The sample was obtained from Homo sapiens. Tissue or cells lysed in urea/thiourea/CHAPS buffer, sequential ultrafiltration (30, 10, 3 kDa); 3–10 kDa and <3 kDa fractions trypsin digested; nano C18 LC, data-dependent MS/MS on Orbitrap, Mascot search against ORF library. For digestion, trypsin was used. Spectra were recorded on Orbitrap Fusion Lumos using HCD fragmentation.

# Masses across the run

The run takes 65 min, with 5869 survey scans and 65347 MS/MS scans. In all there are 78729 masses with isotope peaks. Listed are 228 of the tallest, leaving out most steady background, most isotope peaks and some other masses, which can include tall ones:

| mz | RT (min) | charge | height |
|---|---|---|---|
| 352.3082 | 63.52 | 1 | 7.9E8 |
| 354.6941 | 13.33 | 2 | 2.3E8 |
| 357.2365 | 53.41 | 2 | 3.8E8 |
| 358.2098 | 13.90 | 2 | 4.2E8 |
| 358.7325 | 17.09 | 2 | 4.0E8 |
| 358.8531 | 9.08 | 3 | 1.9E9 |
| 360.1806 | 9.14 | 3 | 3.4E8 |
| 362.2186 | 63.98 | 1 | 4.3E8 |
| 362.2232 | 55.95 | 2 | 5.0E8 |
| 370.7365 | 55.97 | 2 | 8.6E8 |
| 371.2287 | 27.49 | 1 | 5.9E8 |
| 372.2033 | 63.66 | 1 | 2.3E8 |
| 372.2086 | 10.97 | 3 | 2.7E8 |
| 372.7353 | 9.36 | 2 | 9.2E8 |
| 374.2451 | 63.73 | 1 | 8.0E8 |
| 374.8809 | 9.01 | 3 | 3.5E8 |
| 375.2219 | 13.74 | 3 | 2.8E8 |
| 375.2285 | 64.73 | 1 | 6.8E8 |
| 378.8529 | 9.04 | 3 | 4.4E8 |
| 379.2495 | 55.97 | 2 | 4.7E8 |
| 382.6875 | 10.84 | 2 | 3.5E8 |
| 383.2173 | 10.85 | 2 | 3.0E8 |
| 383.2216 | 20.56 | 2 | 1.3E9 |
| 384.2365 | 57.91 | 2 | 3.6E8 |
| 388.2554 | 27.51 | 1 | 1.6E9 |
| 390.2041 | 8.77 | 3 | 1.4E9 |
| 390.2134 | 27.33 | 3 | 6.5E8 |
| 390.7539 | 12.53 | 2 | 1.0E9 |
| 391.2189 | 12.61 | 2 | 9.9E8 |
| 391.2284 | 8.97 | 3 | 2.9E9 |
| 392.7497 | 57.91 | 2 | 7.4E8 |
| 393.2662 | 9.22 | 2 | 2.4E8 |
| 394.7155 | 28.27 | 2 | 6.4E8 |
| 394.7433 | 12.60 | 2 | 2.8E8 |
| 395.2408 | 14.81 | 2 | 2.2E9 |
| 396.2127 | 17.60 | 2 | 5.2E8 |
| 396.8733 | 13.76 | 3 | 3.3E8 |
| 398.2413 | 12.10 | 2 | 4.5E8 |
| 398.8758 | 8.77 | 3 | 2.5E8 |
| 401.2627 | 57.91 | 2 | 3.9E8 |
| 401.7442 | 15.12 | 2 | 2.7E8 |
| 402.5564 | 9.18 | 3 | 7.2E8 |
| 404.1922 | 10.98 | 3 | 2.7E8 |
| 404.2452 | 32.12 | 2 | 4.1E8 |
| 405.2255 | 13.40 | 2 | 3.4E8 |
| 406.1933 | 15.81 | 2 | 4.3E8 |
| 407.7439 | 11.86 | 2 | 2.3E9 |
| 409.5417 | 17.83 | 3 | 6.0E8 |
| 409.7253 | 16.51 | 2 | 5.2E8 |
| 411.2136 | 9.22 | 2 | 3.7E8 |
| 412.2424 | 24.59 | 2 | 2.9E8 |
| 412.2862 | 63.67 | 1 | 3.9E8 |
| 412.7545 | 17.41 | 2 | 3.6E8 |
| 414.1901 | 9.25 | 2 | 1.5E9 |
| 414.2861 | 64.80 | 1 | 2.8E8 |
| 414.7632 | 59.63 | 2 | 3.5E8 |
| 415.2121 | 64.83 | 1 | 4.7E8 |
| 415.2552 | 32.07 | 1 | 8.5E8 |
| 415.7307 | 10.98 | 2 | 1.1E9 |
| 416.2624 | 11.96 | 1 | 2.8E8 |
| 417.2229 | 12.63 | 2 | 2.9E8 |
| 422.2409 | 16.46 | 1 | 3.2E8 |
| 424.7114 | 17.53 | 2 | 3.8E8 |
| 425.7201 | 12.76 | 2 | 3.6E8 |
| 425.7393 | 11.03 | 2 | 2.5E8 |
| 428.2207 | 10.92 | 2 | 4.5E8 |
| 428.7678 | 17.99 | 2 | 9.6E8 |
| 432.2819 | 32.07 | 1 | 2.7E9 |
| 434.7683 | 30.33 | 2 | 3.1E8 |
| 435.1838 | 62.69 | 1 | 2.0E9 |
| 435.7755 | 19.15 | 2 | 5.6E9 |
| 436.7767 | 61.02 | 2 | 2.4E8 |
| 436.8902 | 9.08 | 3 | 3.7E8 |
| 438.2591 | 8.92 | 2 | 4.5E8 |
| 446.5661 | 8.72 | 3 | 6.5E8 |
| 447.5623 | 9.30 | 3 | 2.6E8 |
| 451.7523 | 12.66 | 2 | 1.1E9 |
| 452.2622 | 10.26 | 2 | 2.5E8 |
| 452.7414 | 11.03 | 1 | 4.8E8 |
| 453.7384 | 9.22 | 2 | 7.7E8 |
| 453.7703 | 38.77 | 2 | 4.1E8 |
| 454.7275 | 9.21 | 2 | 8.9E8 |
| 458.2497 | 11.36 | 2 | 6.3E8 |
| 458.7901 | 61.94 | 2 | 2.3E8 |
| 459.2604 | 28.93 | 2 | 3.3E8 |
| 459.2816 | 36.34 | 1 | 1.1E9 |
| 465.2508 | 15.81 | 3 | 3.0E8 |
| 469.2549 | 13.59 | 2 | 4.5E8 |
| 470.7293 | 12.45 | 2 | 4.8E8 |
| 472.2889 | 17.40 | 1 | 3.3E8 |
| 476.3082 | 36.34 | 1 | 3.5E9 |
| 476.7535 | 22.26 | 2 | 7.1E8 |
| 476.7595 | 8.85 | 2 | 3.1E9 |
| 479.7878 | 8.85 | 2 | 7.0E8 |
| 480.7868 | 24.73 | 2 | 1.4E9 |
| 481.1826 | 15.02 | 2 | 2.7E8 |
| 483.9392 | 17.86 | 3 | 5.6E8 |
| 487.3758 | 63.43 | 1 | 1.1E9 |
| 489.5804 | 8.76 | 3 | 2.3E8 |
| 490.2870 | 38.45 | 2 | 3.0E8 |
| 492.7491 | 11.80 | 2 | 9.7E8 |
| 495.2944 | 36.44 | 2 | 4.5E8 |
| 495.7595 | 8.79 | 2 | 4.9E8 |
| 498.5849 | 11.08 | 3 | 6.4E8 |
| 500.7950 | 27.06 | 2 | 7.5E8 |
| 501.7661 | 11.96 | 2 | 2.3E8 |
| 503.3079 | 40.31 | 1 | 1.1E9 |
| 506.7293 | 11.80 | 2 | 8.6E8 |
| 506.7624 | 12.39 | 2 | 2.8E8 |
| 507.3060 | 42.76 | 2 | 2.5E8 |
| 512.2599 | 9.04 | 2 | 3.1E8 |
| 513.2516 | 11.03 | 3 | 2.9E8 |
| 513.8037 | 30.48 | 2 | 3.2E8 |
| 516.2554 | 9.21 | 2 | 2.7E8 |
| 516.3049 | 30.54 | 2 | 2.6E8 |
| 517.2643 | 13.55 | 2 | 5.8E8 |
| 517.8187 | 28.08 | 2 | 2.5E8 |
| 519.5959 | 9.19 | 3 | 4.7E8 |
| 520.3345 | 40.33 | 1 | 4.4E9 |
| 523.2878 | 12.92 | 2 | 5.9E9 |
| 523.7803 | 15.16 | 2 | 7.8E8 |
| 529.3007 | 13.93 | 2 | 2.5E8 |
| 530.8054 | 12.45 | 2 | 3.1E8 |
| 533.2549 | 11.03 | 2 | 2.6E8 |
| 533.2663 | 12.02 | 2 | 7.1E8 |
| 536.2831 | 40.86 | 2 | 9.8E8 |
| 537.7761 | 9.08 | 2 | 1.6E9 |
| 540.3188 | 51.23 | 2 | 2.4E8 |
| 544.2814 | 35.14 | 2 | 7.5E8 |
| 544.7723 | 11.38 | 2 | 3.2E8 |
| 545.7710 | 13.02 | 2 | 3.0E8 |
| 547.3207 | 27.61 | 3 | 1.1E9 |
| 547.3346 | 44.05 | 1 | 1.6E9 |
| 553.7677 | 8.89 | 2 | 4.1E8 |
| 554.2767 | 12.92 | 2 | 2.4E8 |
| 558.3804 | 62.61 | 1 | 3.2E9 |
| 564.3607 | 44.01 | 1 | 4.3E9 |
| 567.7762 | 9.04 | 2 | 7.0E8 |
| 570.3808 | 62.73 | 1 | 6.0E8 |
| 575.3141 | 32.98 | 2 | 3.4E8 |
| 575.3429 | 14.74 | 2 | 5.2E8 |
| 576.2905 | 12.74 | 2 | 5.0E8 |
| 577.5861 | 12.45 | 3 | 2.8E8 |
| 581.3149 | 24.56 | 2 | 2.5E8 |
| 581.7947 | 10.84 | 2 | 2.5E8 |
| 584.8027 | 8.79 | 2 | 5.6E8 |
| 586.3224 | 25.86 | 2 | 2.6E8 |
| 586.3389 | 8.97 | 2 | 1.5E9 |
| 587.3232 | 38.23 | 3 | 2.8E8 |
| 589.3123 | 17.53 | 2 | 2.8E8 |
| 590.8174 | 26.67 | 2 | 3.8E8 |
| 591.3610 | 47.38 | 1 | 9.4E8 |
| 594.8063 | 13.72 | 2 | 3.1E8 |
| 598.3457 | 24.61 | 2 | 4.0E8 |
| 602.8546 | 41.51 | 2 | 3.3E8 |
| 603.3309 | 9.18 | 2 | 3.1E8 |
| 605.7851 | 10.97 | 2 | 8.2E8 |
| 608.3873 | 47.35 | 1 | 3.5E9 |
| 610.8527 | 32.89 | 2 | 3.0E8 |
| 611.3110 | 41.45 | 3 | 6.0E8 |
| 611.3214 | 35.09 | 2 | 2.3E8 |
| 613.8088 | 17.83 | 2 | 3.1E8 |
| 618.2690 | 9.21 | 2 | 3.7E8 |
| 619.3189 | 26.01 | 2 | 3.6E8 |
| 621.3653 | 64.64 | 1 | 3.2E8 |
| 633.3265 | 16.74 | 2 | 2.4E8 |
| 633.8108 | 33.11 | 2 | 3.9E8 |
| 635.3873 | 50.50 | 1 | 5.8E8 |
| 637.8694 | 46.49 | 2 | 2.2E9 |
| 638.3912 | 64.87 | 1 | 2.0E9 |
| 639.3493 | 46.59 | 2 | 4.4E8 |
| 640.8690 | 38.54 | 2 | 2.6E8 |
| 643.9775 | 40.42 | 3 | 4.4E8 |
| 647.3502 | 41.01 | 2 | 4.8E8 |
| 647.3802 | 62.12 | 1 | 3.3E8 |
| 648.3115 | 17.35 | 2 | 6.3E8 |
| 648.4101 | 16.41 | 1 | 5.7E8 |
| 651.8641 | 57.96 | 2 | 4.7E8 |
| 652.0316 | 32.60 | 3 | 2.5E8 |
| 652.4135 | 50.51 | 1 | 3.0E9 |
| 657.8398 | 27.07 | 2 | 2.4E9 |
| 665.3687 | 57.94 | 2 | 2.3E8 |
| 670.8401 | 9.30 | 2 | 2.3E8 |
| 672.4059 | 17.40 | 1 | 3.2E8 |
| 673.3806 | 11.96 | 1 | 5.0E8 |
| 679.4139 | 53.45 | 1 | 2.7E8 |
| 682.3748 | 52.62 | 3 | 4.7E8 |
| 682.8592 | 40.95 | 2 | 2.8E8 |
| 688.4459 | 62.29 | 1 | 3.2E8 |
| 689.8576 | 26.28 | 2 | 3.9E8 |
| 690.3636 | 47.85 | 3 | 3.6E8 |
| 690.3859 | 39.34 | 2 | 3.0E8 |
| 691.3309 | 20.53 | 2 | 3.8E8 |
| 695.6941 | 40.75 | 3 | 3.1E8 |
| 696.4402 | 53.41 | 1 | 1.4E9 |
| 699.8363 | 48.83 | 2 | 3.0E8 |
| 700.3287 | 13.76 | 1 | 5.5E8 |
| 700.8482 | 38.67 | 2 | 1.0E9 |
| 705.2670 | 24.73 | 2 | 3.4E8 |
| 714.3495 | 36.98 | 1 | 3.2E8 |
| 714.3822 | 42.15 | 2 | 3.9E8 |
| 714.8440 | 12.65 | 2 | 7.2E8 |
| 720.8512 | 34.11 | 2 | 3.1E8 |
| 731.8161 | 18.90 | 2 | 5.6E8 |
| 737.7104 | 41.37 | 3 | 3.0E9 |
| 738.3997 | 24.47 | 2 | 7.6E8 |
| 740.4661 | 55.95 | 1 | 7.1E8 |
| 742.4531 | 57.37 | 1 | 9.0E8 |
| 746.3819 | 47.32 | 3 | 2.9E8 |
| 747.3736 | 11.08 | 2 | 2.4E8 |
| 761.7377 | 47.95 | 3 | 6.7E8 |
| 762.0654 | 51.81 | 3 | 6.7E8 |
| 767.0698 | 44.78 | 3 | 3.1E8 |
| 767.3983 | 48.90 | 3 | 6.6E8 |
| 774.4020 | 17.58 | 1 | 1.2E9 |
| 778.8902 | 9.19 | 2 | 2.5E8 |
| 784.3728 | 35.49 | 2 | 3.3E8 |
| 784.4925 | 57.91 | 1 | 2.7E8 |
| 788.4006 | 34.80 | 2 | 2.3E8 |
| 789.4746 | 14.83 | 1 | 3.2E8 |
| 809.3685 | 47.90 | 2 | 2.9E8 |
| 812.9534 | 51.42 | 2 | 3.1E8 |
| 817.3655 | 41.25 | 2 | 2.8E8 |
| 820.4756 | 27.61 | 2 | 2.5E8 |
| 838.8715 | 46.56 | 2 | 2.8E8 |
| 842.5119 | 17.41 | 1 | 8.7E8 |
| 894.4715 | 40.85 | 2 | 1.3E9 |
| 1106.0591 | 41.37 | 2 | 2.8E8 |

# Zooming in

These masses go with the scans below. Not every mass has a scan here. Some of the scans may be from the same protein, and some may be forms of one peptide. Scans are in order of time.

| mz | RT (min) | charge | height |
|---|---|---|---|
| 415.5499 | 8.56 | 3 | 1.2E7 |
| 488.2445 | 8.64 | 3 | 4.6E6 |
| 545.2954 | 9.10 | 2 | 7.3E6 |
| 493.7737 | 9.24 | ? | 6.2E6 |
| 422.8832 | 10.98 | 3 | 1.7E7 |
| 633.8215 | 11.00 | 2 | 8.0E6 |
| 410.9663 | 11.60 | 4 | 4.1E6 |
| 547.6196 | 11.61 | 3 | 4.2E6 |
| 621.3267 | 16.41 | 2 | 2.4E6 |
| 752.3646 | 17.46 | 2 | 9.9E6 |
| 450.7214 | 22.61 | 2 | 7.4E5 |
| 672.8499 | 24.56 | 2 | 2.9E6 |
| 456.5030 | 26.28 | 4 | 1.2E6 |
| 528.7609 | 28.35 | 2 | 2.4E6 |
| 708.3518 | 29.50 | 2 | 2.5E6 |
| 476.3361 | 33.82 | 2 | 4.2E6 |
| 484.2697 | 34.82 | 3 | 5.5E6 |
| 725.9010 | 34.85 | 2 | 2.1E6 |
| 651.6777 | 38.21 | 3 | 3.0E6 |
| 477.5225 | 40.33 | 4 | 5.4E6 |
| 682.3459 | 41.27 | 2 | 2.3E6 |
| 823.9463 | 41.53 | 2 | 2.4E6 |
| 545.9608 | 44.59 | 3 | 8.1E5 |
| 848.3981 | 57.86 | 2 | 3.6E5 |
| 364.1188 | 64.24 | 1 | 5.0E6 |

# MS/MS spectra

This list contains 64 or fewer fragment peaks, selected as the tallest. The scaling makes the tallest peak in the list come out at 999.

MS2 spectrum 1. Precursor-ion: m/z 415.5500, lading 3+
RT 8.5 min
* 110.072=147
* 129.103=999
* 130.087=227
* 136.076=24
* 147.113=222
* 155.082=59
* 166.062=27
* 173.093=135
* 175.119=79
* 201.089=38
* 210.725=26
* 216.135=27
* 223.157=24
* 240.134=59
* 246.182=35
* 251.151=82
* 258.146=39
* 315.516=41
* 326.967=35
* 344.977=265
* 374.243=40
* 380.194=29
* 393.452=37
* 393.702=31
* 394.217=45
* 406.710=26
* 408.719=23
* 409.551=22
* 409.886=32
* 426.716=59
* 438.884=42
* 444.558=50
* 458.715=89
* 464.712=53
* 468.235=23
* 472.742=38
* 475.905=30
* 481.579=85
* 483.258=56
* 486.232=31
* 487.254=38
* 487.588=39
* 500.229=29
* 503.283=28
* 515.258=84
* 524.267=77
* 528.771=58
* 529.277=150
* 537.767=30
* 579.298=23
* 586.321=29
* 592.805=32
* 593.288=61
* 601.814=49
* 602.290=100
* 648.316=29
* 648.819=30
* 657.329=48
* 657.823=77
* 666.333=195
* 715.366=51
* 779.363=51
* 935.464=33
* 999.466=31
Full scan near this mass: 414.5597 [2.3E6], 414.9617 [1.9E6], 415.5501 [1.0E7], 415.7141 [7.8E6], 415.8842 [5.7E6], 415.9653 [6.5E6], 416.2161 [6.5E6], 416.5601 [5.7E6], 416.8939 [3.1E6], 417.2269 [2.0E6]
Fragment annotation: 147.11 = y1 +K | 246.18 = y2 +V | 374.24 = y4 +GA | 503.28 = y5 +E | 779.36 = y7 +EM[+15.9949] | 458.72 = y8²⁺ +H | 515.26 = y9²⁺ +L | 579.30 = y10²⁺ +K | 216.14 = b2 +SK | 464.71 = b8²⁺ | 999.47 = b9 +A | 500.23 = b9²⁺ | 129.10 = y1-H2O | 130.09 = y1-NH3 | 586.32 = y6-CH4SO | 715.37 = y7-CH4SO | 426.72 = y8-CH4SO²⁺ | 483.26 = y9-CH4SO²⁺ | 935.46 = b9-CH4SO | 394.22 = prec-CH4SO³⁺ | 409.55 = prec-H2O³⁺ | 380.19 = LHE internal | 110.07 = immonium H | 409.89 = prec-H2O³⁺ isotope
Suggested sequence: SKLHEM[+15.9949]EGAVK
Estimated confidence: high, 99%
Source protein: Myosin-11 (MYH11, P35749)

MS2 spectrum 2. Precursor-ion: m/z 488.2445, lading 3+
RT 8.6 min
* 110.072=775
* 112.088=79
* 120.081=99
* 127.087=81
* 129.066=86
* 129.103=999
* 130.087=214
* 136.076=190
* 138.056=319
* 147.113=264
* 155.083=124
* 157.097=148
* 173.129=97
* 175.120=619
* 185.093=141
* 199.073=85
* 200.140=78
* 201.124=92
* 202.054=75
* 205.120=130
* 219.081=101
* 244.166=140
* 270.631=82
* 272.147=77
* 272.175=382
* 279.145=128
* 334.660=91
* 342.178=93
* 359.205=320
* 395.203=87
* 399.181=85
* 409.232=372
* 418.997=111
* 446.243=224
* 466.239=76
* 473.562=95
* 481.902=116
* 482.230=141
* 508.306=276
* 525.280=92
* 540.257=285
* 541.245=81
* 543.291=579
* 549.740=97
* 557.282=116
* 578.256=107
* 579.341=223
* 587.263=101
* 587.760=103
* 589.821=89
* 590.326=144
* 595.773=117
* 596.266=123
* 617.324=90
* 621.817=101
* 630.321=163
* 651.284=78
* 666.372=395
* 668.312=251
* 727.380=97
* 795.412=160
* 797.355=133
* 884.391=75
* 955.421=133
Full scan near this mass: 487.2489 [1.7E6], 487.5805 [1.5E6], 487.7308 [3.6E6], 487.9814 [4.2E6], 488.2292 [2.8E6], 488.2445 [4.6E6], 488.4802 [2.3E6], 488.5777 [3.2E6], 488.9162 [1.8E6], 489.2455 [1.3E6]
Fragment annotation: 175.12 = y1 +R | 272.18 = y2 +P | 409.23 = y3 +H | 205.12 = y3²⁺ | 508.31 = y4 +V | 579.34 = y5 +A | 666.37 = y6 +S | 795.41 = y7 +E | 540.26 = b4 | 270.63 = b4²⁺ | 668.31 = b5 +Q | 334.66 = b5²⁺ | 797.36 = b6 +E | 399.18 = b6²⁺ | 884.39 = b7 +S | 955.42 = b8 +A | 651.28 = b5-NH3 | 587.76 = b10-NH3²⁺ | 395.20 = SAVH internal | 110.07 = immonium H | 112.09 = immonium R-NH3
Suggested sequence: [+26.0157]-NRNEQESAVHPR
Estimated confidence: medium, 80%
Source protein: Drebrin-like protein (DBNL, Q9UJU6), if the peptide is right

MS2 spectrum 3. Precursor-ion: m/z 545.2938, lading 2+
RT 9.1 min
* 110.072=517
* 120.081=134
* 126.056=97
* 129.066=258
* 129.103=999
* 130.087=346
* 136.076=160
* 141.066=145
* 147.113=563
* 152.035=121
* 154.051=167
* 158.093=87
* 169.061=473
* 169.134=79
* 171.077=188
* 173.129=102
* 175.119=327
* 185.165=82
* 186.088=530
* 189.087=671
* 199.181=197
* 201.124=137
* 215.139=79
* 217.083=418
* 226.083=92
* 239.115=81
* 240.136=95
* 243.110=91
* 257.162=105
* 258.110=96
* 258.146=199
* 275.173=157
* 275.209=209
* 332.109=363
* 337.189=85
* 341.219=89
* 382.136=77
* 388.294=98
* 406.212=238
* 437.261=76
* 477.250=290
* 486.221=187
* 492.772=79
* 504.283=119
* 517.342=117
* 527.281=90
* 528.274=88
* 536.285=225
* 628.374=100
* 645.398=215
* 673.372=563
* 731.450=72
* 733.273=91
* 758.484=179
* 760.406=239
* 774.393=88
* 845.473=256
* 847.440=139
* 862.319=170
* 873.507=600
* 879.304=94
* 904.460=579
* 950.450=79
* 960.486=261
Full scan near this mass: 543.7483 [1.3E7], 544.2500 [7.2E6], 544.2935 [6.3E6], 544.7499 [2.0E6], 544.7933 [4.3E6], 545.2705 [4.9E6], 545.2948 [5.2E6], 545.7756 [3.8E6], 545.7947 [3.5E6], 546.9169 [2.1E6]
Fragment annotation: 147.11 = y1 +K | 275.21 = y2 +K | 388.29 = y3 +I | 517.34 = y4 +E | 645.40 = y5 +Q | 758.48 = y6 +L | 873.51 = y7 +D | 437.26 = y7²⁺ | 217.08 = b2 +SE | 332.11 = b3 +D | 129.10 = y1-H2O | 130.09 = y1-NH3 | 628.37 = y5-NH3 | 492.77 = y8-H2O²⁺ | 189.09 = a2 | 536.29 = prec-H2O²⁺ | 486.22 = EDLQ internal
Suggested sequence: SEDLQEIKK
Estimated confidence: high, 99%
Source protein: Mitochondrial proton/calcium exchanger protein (LETM1, O95202)

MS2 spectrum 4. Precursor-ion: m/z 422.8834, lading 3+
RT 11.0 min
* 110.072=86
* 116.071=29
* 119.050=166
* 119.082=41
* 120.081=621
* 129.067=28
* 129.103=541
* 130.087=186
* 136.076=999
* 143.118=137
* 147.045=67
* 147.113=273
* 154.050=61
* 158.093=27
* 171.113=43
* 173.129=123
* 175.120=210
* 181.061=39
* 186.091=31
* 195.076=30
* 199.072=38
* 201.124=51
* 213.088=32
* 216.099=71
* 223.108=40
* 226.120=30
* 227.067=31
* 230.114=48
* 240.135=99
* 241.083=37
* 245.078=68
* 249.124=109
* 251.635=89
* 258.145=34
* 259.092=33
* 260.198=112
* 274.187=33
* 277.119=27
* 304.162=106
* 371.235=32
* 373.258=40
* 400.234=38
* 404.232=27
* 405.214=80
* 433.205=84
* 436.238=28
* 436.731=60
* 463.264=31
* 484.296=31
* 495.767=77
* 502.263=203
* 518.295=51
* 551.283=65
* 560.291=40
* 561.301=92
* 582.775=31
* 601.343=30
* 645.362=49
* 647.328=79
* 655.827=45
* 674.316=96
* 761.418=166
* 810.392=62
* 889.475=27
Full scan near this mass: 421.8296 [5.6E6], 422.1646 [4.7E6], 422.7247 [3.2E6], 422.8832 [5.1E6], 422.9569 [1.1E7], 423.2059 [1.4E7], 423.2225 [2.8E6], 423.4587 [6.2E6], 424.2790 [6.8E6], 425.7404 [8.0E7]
Fragment annotation: 175.12 = y1 +R | 304.16 = y2 +E | 433.21 = y3 +E | 561.30 = y4 +K | 761.42 = y6 +SL | 889.48 = y7 +Q | 495.77 = y8²⁺ +T | 560.29 = y9²⁺ +E | 277.12 = b2 +FE | 158.09 = y1-NH3 | 436.24 = y7-H2O²⁺ | 436.73 = y7-NH3²⁺ | 551.28 = y9-H2O²⁺ | 249.12 = a2 | 120.08 = immonium F
Suggested sequence: FETQSLKEER
Estimated confidence: high, 99%
Source protein: Mitochondrial proton/calcium exchanger protein (LETM1, O95202)

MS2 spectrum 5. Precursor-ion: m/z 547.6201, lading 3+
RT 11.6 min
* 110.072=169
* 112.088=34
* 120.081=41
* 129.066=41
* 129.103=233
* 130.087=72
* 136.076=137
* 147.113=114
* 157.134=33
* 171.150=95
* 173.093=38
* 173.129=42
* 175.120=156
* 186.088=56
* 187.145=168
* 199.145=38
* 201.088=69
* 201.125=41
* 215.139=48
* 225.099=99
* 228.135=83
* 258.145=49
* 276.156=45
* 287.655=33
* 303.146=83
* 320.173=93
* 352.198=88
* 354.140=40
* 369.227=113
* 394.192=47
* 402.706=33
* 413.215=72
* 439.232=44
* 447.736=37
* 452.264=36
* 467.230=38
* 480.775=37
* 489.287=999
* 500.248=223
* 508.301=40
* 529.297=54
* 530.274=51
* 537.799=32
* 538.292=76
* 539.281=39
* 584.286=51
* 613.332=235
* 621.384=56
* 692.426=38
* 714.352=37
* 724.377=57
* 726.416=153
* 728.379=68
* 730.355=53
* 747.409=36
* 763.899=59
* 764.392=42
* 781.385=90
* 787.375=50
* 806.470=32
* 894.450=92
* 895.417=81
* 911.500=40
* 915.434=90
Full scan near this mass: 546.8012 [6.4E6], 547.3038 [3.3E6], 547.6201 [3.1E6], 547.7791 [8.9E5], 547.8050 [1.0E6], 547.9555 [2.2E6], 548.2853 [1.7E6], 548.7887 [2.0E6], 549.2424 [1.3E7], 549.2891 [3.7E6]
Fragment annotation: 147.11 = y1 +K | 276.16 = y2 +E | 413.22 = y3 +H | 500.25 = y4 +S | 613.33 = y5 +I | 726.42 = y6 +I | 911.50 = y8 +GQ | 215.14 = b2 +TI | 352.20 = b3 +H | 439.23 = b4 +S | 730.36 = b6 +YQ | 787.38 = b7 +G | 394.19 = b7²⁺ | 915.43 = b8 +Q | 129.10 = y1-H2O | 130.09 = y1-NH3 | 258.15 = y2-H2O | 447.74 = y8-NH3²⁺ | 584.29 = b5-H2O | 187.15 = a2 | 354.14 = SHE internal | 467.23 = ISHE internal | 110.07 = immonium H | 136.08 = immonium Y
Suggested sequence: TIHSYQGQIISHEK
Estimated confidence: high, 99%
Source protein: Melanoma inhibitory activity protein 2 (MIA2, Q96PC5)

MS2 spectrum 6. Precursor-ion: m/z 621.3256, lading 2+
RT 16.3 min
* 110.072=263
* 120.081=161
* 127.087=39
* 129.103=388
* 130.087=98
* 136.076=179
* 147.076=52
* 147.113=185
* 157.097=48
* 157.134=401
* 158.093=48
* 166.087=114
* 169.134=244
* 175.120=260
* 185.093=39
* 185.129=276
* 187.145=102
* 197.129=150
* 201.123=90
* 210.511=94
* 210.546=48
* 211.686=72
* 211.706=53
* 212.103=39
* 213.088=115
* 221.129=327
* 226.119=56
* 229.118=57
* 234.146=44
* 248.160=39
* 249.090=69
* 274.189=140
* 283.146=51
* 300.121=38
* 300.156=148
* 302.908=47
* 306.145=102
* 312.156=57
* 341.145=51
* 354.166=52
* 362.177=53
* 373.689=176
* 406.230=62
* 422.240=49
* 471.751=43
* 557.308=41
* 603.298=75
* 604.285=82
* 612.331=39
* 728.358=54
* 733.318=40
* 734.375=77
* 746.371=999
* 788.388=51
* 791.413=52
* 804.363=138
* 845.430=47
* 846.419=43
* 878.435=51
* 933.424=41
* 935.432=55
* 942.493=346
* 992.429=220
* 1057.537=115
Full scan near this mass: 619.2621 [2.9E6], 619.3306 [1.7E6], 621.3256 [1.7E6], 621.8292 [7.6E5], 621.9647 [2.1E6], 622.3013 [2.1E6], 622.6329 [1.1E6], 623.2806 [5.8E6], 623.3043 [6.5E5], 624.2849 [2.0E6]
Fragment annotation: 147.11 = y1 +K | 248.16 = y2 +T | 406.23 = y4 +AS | 746.37 = y7 +PQD | 373.69 = y7²⁺ | 845.43 = y8 +V | 942.49 = y9 +P | 471.75 = y9²⁺ | 185.13 = b2 +AL | 300.16 = b3 +D | 129.10 = y1-H2O | 130.09 = y1-NH3 | 728.36 = y7-H2O | 157.13 = a2 | 312.16 = DPV internal | 341.15 = PQD internal | 422.24 = PVPQ internal
Suggested sequence: ALDPVPQDASTK
Estimated confidence: high, 99%
Source protein: Apoptosis regulator BAX (BAX, Q07812)

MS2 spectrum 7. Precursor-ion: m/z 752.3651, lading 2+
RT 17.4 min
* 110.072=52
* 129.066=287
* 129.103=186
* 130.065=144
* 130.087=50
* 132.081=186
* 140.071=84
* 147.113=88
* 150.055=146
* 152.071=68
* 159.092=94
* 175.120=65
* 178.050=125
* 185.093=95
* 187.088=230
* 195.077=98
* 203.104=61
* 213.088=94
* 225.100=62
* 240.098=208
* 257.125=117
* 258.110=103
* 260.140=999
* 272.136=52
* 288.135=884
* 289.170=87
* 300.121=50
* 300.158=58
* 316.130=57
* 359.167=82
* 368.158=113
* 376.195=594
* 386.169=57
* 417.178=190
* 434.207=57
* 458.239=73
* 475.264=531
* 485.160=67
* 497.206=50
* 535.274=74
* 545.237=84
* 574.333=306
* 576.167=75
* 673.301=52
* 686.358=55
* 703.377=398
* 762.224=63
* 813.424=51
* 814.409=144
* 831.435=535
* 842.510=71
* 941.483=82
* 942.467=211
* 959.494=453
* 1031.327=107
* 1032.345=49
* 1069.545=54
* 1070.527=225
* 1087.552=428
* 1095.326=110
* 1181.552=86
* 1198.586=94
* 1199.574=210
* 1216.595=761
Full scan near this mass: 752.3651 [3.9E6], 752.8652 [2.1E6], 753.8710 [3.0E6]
Fragment annotation: 376.20 = y3 +SRN | 475.26 = y4 +V | 574.33 = y5 +V | 703.38 = y6 +E | 831.44 = y7 +Q | 959.49 = y8 +Q | 1087.55 = y9 +Q | 1216.60 = y10 +E | 288.14 = b2 +TW | 417.18 = b3 +E | 545.24 = b4 +Q | 673.30 = b5 +Q | 272.14 = y2-NH3 | 359.17 = y3-NH3 | 458.24 = y4-NH3 | 813.42 = y7-H2O | 814.41 = y7-NH3 | 941.48 = y8-H2O | 942.47 = y8-NH3 | 1069.55 = y9-H2O | 1070.53 = y9-NH3 | 535.27 = y9-H2O²⁺ | 1198.59 = y10-H2O | 1199.57 = y10-NH3 | 260.14 = a2 | 240.10 = EQ-H2O internal | 257.13 = QQ internal | 258.11 = EQ internal | 316.13 = WE internal | 368.16 = EQQ-H2O internal | 386.17 = EQQ internal | 159.09 = immonium W
Suggested sequence: TWEQQQEVVSRN
Estimated confidence: high, 99%
Source protein: Drebrin-like protein (DBNL, Q9UJU6)

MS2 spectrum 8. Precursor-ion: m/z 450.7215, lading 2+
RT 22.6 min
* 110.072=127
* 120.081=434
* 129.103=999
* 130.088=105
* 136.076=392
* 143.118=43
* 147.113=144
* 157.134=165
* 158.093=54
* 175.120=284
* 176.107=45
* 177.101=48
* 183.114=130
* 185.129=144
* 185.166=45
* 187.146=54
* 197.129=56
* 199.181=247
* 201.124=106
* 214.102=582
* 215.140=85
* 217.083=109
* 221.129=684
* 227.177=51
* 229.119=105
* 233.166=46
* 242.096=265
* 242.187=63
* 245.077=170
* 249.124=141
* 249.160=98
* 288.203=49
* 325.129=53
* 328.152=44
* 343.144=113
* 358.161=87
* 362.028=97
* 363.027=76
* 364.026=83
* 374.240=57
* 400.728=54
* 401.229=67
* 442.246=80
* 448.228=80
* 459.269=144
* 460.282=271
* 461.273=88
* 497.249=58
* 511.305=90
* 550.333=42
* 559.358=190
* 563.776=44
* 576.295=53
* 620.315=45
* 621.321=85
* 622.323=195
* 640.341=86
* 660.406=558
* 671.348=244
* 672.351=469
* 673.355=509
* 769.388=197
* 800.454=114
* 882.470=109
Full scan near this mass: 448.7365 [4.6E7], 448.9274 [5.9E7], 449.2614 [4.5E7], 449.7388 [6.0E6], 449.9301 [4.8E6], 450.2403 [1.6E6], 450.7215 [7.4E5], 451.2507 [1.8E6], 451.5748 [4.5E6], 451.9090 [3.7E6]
Fragment annotation: 175.12 = y1 +R | 448.23 = y3 +SW | 576.30 = y4 +Q | 158.09 = y1-NH3 | 183.11 = a2
Suggested sequence: [-17.0265]-QVNQSWR
Estimated confidence: very low, 30%
Source protein: Folate receptor gamma (FOLR3, P41439) (or a close relative), if the peptide is right
Further peaks fit a co-eluting peptide: ILDEIEEHNIK, 3+, precursor 451.58. Ions: 147.11 = y1 | 227.18 = b2 | 374.24 = y3 | 640.34 = y5 | 769.39 = y6 | 882.47 = y7

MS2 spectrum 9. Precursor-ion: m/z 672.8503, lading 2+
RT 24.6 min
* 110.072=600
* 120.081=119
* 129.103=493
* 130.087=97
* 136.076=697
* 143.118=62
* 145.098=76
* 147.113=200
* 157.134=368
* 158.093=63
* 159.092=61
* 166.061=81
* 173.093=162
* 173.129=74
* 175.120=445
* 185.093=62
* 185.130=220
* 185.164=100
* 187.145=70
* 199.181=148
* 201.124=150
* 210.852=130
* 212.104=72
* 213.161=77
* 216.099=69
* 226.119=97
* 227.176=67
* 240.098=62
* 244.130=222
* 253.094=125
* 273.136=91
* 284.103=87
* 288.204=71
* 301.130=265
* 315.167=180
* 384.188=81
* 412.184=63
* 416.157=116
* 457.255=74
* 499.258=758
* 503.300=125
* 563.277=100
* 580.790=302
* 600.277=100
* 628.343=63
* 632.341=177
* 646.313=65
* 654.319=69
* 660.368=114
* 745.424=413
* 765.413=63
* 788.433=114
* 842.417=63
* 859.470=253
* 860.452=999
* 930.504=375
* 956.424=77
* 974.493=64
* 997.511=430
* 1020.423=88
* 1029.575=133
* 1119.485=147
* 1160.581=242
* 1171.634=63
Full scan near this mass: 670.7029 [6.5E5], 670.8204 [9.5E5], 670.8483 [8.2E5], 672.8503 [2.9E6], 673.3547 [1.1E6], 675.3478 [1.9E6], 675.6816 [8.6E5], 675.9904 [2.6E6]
Fragment annotation: 175.12 = y1 +R | 288.20 = y2 +I | 503.30 = y4 +QS | 632.34 = y5 +E | 745.42 = y6 +L | 860.45 = y7 +D | 997.51 = y8 +H | 499.26 = y8²⁺ | 1160.58 = y9 +Y | 580.79 = y9²⁺ | 185.13 = b2 +AI | 600.28 = b5 +YHD | 158.09 = y1-NH3 | 157.13 = a2 | 173.13 = SI-CO internal | 201.12 = SI internal | 216.10 = QS internal | 253.09 = HD internal | 273.14 = YH-CO internal | 301.13 = YH internal | 416.16 = YHD internal | 110.07 = immonium H | 136.08 = immonium Y
Suggested sequence: AIYHDLEQSIR
Estimated confidence: high, 99%
Source protein: Protein kinase C and casein kinase substrate in neurons protein 2 (PACSIN2, Q9UNF0)
Further peaks fit a co-eluting peptide: TAAAVAAQSGILDR, 2+, precursor 672.37. Ions: 173.09 = b2 | 244.13 = b3 | 315.17 = b4 | 660.37 = y6 | 788.43 = y7 | 859.47 = y8 | 930.50 = y9 | 1029.58 = y10

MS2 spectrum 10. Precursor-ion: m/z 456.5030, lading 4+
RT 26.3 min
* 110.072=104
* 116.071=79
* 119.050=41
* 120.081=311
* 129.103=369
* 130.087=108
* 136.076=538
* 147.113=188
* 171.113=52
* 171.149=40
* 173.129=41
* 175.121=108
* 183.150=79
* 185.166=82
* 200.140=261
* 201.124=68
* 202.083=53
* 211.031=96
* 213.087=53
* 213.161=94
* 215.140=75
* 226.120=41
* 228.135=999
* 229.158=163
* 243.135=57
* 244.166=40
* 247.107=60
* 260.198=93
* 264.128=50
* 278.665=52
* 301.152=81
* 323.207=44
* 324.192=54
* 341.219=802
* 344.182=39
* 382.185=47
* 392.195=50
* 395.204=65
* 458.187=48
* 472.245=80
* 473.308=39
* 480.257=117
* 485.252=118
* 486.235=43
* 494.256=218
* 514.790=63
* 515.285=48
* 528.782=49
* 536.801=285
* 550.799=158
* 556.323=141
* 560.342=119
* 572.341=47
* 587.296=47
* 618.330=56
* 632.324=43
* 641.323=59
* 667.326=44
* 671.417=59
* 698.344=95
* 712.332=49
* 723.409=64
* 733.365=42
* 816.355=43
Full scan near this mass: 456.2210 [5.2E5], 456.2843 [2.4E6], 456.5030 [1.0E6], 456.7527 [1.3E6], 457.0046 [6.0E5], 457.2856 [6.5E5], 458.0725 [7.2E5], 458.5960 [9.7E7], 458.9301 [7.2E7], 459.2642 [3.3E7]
Fragment annotation: 147.11 = y1 +K | 260.20 = y2 +I | 473.31 = y4 +NV | 560.34 = y5 +S | 723.41 = y6 +Y | 486.24 = b4 | 395.20 = b6²⁺ +FR | 494.26 = b8²⁺ +PT | 550.80 = b9²⁺ +I | 632.32 = b10²⁺ +Y | 129.10 = y1-H2O | 130.09 = y1-NH3 | 485.25 = b8-H2O²⁺ | 667.33 = b11-NH3²⁺ | 301.15 = SNV internal | 120.08 = immonium F | 136.08 = immonium Y
Suggested sequence: AREEFRPTIYSNVIK
Estimated confidence: high, 99%
Source protein: Guanine nucleotide-binding protein subunit alpha-13 (GNA13, Q14344)

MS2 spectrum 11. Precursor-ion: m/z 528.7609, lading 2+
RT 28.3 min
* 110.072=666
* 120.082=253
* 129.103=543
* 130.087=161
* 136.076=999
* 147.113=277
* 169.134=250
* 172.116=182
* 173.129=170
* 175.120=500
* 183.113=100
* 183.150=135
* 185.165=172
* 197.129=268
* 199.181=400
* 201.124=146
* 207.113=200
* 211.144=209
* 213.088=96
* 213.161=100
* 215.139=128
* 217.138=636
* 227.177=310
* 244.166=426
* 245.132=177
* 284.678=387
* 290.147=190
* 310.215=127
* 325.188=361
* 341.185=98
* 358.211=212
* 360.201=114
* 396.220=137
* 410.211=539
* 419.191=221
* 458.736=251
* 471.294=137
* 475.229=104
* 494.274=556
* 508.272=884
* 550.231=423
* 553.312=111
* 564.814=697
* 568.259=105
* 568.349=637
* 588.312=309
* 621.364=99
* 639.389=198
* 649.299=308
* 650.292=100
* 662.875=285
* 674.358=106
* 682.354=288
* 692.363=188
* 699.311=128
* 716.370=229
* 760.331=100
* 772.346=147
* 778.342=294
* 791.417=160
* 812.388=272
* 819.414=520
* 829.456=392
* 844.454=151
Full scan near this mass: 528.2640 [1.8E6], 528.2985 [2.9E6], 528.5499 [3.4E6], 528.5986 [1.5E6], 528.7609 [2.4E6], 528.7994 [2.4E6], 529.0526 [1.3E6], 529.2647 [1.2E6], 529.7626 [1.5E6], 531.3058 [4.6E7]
Fragment annotation: 147.11 = y1 +K | 568.26 = y4 +YEE | 699.31 = y5 +M | 812.39 = y6 +L | 245.13 = b2 +MI | 358.21 = b3 +L | 129.10 = y1-H2O | 130.09 = y1-NH3 | 217.14 = a2 | 136.08 = immonium Y
Suggested sequence: MILMYEEK
Estimated confidence: high, 98%
Source protein: Allograft inflammatory factor 1 (AIF1, P55008)

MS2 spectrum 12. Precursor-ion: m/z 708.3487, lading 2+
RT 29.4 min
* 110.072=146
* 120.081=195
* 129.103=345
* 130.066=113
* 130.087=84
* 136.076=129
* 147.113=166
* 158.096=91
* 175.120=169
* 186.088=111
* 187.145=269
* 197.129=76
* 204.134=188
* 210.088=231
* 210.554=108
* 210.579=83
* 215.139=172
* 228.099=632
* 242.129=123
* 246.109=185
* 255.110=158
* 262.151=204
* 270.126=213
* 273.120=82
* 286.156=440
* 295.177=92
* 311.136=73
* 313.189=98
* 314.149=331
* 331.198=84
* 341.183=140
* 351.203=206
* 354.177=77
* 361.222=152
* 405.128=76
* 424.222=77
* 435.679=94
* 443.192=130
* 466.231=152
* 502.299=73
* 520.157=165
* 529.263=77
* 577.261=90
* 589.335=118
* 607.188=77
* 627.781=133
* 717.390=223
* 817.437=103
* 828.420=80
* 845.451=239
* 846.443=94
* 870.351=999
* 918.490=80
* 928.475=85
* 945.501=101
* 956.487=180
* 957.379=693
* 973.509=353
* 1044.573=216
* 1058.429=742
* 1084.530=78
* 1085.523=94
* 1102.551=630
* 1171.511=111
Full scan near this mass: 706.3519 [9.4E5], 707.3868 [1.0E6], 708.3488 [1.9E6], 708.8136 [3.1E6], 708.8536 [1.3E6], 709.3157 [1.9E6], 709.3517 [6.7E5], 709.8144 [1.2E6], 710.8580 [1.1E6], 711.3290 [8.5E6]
Fragment annotation: 175.12 = y1 +R | 262.15 = y2 +S | 361.22 = y3 +V | 589.34 = y5 +EV | 717.39 = y6 +Q | 845.45 = y7 +Q | 973.51 = y8 +Q | 1102.55 = y9 +E | 314.15 = b2 +[+26.0157]-TW | 443.19 = b3 +E | 828.42 = y7-NH3 | 956.49 = y8-NH3 | 1084.53 = y9-H2O | 1085.52 = y9-NH3 | 286.16 = a2
Suggested sequence: [+26.0157]-TWEQQQEVVSR
Estimated confidence: low, 45%
Source protein: Drebrin-like protein (DBNL, Q9UJU6), if the peptide is right

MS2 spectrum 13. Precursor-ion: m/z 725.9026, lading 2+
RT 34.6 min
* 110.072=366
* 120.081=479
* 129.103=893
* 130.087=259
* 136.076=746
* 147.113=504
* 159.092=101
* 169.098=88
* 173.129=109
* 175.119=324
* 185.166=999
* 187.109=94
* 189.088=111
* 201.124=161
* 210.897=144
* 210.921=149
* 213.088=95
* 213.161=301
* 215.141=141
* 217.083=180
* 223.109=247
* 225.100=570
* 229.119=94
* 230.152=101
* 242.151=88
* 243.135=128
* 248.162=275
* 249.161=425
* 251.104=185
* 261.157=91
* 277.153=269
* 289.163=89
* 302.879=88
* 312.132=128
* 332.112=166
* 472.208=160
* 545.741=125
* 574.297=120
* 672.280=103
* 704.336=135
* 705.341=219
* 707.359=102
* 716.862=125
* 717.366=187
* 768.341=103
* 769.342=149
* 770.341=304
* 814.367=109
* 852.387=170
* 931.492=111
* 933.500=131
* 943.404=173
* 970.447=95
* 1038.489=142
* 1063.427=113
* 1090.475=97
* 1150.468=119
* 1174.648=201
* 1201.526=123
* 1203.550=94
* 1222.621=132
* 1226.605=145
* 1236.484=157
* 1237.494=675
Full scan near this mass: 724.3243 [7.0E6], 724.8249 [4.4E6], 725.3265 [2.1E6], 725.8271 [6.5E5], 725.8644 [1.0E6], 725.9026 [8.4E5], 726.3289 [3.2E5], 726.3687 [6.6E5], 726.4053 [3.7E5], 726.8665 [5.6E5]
Fragment annotation: 147.11 = y1 +K | 933.50 = y7 | 1174.65 = y9 +LQ | 277.15 = b2 +YL | 129.10 = y1-H2O | 130.09 = y1-NH3 | 249.16 = a2 | 136.08 = immonium Y | 159.09 = immonium W
Suggested sequence: YLLQETWLEKK
Estimated confidence: fairly high, 90%
Source protein: ERO1-like protein alpha (ERO1A, Q96HE7)

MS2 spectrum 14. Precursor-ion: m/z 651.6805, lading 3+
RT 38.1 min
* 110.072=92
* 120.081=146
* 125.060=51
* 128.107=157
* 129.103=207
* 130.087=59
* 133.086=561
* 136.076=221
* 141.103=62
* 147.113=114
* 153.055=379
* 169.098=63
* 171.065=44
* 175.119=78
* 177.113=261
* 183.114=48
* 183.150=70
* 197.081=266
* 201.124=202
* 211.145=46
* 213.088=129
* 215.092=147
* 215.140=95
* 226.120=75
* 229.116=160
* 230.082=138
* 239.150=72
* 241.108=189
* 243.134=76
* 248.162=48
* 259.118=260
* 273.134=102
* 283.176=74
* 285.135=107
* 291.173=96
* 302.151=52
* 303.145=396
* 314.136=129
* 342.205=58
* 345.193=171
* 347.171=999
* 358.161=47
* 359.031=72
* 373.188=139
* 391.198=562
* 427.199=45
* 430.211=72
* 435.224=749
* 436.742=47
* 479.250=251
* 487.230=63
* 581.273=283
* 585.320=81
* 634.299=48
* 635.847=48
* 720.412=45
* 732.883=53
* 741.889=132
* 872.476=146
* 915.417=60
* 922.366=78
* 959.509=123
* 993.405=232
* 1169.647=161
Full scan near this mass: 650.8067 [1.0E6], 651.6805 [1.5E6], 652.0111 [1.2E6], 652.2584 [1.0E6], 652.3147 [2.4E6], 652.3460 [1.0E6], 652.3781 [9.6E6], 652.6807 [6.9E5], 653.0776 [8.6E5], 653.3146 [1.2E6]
Fragment annotation: 147.11 = y1 +K | 872.48 = y7 | 436.74 = y7²⁺ | 959.51 = y8 +S | 1169.65 = y10 +PL | 585.32 = y10²⁺ | 635.85 = y11²⁺ +T | 741.89 = y13²⁺ +PD | 229.12 = b2 +ID | 342.21 = b3 +L | 129.10 = y1-H2O | 130.09 = y1-NH3 | 732.88 = y13-H2O²⁺ | 201.12 = a2
Suggested sequence: IDLEPDTPLSPEELKEK
Estimated confidence: fairly high, 90%
Source protein: Pleckstrin homology domain-containing family A member 6 (PLEKHA6, Q9Y2H5)

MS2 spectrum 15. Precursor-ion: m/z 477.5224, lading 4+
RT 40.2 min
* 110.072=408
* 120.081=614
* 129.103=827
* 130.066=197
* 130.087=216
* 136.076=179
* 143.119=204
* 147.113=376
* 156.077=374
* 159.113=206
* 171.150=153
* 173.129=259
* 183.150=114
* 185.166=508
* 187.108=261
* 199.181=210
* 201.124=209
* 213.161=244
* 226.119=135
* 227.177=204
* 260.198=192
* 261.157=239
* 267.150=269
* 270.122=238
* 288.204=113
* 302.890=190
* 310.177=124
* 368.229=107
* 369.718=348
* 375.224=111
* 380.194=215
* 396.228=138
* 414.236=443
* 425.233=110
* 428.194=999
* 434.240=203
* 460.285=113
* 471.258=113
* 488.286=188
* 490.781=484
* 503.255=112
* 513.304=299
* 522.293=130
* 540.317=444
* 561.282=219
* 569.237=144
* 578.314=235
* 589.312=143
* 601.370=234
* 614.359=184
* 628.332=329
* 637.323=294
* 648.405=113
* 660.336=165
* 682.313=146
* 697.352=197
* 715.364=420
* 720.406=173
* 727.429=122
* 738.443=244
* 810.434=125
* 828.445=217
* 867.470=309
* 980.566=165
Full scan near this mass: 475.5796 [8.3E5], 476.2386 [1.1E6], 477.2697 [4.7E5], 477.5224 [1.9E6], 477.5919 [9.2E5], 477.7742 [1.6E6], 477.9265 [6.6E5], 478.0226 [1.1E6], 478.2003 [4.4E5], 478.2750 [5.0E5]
Fragment annotation: 147.11 = y1 +K | 261.16 = y2 +N | 488.29 = y4 +QV | 601.37 = y5 +I | 369.72 = y6²⁺ +H | 867.47 = y7 +E | 434.24 = y7²⁺ | 490.78 = y8²⁺ +I | 540.32 = y9²⁺ +V | 414.24 = b4 | 513.30 = b5 +V | 628.33 = b6 +D | 715.36 = b7 +S | 828.45 = b8 +L | 129.10 = y1-H2O | 130.09 = y1-NH3 | 471.26 = y4-NH3 | 425.23 = y7-H2O²⁺ | 396.23 = b4-H2O | 697.35 = b7-H2O | 810.43 = b8-H2O | 380.19 = IEH internal | 110.07 = immonium H
Suggested sequence: KGLDVDSLVIEHIQVNK
Estimated confidence: high, 99%
Source protein: Large ribosomal subunit protein uL22 (RPL17, P18621)

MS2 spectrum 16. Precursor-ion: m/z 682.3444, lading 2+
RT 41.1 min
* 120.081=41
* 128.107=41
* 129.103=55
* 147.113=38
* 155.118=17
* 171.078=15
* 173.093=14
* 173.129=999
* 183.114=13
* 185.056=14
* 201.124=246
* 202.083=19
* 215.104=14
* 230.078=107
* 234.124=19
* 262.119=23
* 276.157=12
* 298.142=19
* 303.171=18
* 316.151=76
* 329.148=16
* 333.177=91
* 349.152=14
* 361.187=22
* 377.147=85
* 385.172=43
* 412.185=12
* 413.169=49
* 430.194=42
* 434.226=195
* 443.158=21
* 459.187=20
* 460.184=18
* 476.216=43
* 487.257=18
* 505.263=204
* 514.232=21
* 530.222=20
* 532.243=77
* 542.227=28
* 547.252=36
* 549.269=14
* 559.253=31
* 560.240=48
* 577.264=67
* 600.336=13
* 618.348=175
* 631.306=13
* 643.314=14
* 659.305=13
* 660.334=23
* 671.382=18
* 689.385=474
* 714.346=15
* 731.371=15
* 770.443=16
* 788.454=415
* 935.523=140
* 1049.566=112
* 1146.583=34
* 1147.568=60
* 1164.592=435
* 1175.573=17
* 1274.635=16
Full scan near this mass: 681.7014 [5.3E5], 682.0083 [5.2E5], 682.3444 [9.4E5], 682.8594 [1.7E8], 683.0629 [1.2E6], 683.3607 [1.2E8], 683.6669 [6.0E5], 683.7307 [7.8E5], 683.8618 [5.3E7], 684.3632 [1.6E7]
Fragment annotation: 147.11 = y1 +K | 276.16 = y2 +E | 333.18 = y3 +G | 434.23 = y4 +T | 487.26 = b4 | 129.10 = y1-H2O | 316.15 = y3-NH3
Suggested sequence: KDKDQDSITGEK
Estimated confidence: fairly high, 90%
Source protein: Isoform 1 of Transcription initiation factor TFIID subunit 1 (TAF1, P21675-1)

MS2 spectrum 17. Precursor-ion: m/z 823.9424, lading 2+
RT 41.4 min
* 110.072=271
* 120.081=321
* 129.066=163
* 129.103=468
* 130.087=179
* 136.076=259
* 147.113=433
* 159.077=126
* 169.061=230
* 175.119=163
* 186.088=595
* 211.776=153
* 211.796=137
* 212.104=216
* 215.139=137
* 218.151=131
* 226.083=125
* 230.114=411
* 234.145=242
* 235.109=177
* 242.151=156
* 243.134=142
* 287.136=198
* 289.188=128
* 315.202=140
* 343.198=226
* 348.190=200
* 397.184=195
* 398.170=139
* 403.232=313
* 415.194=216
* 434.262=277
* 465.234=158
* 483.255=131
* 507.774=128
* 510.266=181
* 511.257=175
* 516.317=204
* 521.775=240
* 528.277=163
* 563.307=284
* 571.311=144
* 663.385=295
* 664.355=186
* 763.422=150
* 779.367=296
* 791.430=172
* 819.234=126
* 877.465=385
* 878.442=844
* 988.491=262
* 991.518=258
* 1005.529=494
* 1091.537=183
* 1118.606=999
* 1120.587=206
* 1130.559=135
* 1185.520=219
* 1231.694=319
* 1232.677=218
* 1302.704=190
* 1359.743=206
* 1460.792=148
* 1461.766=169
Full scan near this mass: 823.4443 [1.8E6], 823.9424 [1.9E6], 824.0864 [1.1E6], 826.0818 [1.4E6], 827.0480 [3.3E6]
Fragment annotation: 147.11 = y1 +K | 234.15 = y2 +S | 434.26 = y4 +SL | 563.31 = y5 +E | 763.42 = y7 +TV | 878.44 = y8 +D | 1232.68 = y11 +ILQ | 1461.77 = y14 +TGA | 186.09 = b2 +GQ | 287.14 = b3 +T | 415.19 = b5 +GA | 528.28 = b6 +I | 129.10 = y1-H2O | 130.09 = y1-NH3 | 988.49 = y9-H2O | 169.06 = b2-NH3 | 397.18 = b5-H2O | 398.17 = b5-NH3 | 510.27 = b6-H2O | 511.26 = b6-NH3 | 212.10 = TGA-H2O internal | 230.11 = TGA internal | 242.15 = GAI internal | 343.20 = TGAI internal
Suggested sequence: GQTGAILQDTVESLSK
Estimated confidence: high, 99%
Source protein: Bcl-2-like protein 15 (BCL2L15, Q5TBC7)

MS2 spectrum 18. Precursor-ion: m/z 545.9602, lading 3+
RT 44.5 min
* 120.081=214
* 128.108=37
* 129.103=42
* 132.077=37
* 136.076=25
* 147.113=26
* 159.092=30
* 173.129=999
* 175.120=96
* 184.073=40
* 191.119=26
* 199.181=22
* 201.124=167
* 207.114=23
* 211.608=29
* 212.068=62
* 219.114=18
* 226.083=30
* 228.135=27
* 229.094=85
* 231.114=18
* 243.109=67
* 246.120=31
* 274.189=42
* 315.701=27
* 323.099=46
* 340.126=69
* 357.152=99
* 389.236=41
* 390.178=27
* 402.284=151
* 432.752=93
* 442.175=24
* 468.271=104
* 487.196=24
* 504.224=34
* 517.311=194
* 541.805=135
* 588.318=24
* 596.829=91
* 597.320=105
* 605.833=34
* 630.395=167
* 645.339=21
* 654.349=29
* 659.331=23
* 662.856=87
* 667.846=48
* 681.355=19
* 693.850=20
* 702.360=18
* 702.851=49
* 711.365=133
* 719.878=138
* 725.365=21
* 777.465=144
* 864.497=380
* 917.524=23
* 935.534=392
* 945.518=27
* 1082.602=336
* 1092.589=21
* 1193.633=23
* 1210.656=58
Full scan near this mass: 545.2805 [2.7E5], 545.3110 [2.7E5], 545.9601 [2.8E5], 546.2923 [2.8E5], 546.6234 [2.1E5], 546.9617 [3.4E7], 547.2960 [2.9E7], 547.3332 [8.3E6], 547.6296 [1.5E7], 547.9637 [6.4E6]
Fragment annotation: 147.11 = y1 +K | 777.47 = y6 | 389.24 = y6²⁺ | 864.50 = y7 +S | 432.75 = y7²⁺ | 935.53 = y8 +A | 468.27 = y8²⁺ | 654.35 = y11²⁺ +KED | 201.12 = b2 +IS | 129.10 = y1-H2O | 917.52 = y8-H2O | 173.13 = a2 | 120.08 = immonium F
Suggested sequence: ISQKEDASEFQILK
Estimated confidence: very low, 35%
Source protein: Melanoma inhibitory activity protein 2 (MIA2, Q96PC5), if the peptide is right

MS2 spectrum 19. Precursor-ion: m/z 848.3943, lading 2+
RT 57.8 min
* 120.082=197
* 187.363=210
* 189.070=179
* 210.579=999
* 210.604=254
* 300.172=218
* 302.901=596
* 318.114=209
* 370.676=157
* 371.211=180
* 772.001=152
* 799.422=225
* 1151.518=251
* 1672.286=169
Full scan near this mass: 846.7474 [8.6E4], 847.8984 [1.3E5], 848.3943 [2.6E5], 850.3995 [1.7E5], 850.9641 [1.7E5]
Fragment annotation: 1151.52 = y10 | 189.07 = b2 +GM | 318.11 = b3 +E
Suggested sequence: GMEARGMDARGLEM[+15.9949]R
Estimated confidence: very low, 30%
Competing matches: GMEARGM[+15.9949]DARGLEMR (very low, 30%)
Source protein: Cleavage stimulation factor subunit 2 tau variant (CSTF2T, Q9H0L4), if the peptide is right

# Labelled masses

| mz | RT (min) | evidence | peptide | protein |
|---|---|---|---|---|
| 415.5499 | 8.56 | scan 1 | SKLHEM[+15.9949]EGAVK | MYH11 |
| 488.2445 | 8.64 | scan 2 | [+26.0157]-NRNEQESAVHPR (uncertain) | DBNL, if the peptide is right |
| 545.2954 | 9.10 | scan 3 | SEDLQEIKK | LETM1 |
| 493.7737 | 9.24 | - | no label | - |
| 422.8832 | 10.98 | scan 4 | FETQSLKEER | LETM1 |
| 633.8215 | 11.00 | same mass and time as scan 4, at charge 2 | FETQSLKEER | LETM1 |
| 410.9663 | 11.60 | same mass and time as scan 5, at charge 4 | TIHSYQGQIISHEK | MIA2 |
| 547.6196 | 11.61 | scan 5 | TIHSYQGQIISHEK | MIA2 |
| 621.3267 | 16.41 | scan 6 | ALDPVPQDASTK | BAX |
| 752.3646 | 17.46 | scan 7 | TWEQQQEVVSRN | DBNL |
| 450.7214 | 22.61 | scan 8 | [-17.0265]-QVNQSWR (only a guess) | FOLR3 (or a close relative), if the peptide is right |
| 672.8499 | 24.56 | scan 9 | AIYHDLEQSIR | PACSIN2 |
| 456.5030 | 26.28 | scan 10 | AREEFRPTIYSNVIK | GNA13 |
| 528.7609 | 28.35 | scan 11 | MILMYEEK | AIF1 |
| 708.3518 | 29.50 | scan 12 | [+26.0157]-TWEQQQEVVSR (only a guess) | DBNL, if the peptide is right |
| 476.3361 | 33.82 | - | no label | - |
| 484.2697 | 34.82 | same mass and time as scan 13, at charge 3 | YLLQETWLEKK | ERO1A |
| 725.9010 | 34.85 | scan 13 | YLLQETWLEKK | ERO1A |
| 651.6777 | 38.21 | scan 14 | IDLEPDTPLSPEELKEK | PLEKHA6 |
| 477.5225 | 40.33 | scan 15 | KGLDVDSLVIEHIQVNK | RPL17 |
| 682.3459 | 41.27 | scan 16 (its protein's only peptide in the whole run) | KDKDQDSITGEK | TAF1 (rests on one peptide) |
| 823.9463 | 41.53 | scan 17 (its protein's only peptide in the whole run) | GQTGAILQDTVESLSK | BCL2L15 (rests on one peptide) |
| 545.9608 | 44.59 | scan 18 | ISQKEDASEFQILK (only a guess) | MIA2, if the peptide is right |
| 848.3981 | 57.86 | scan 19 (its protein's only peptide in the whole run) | GMEARGMDARGLEM[+15.9949]R (only a guess) | CSTF2T, if the peptide is right (rests on one peptide) |
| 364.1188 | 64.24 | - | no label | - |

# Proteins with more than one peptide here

- Scans 3 and 4: 2 peptides of Mitochondrial proton/calcium exchanger protein (LETM1, O95202). These scans cover residues 240-249 and 580-588 of its 739 residues.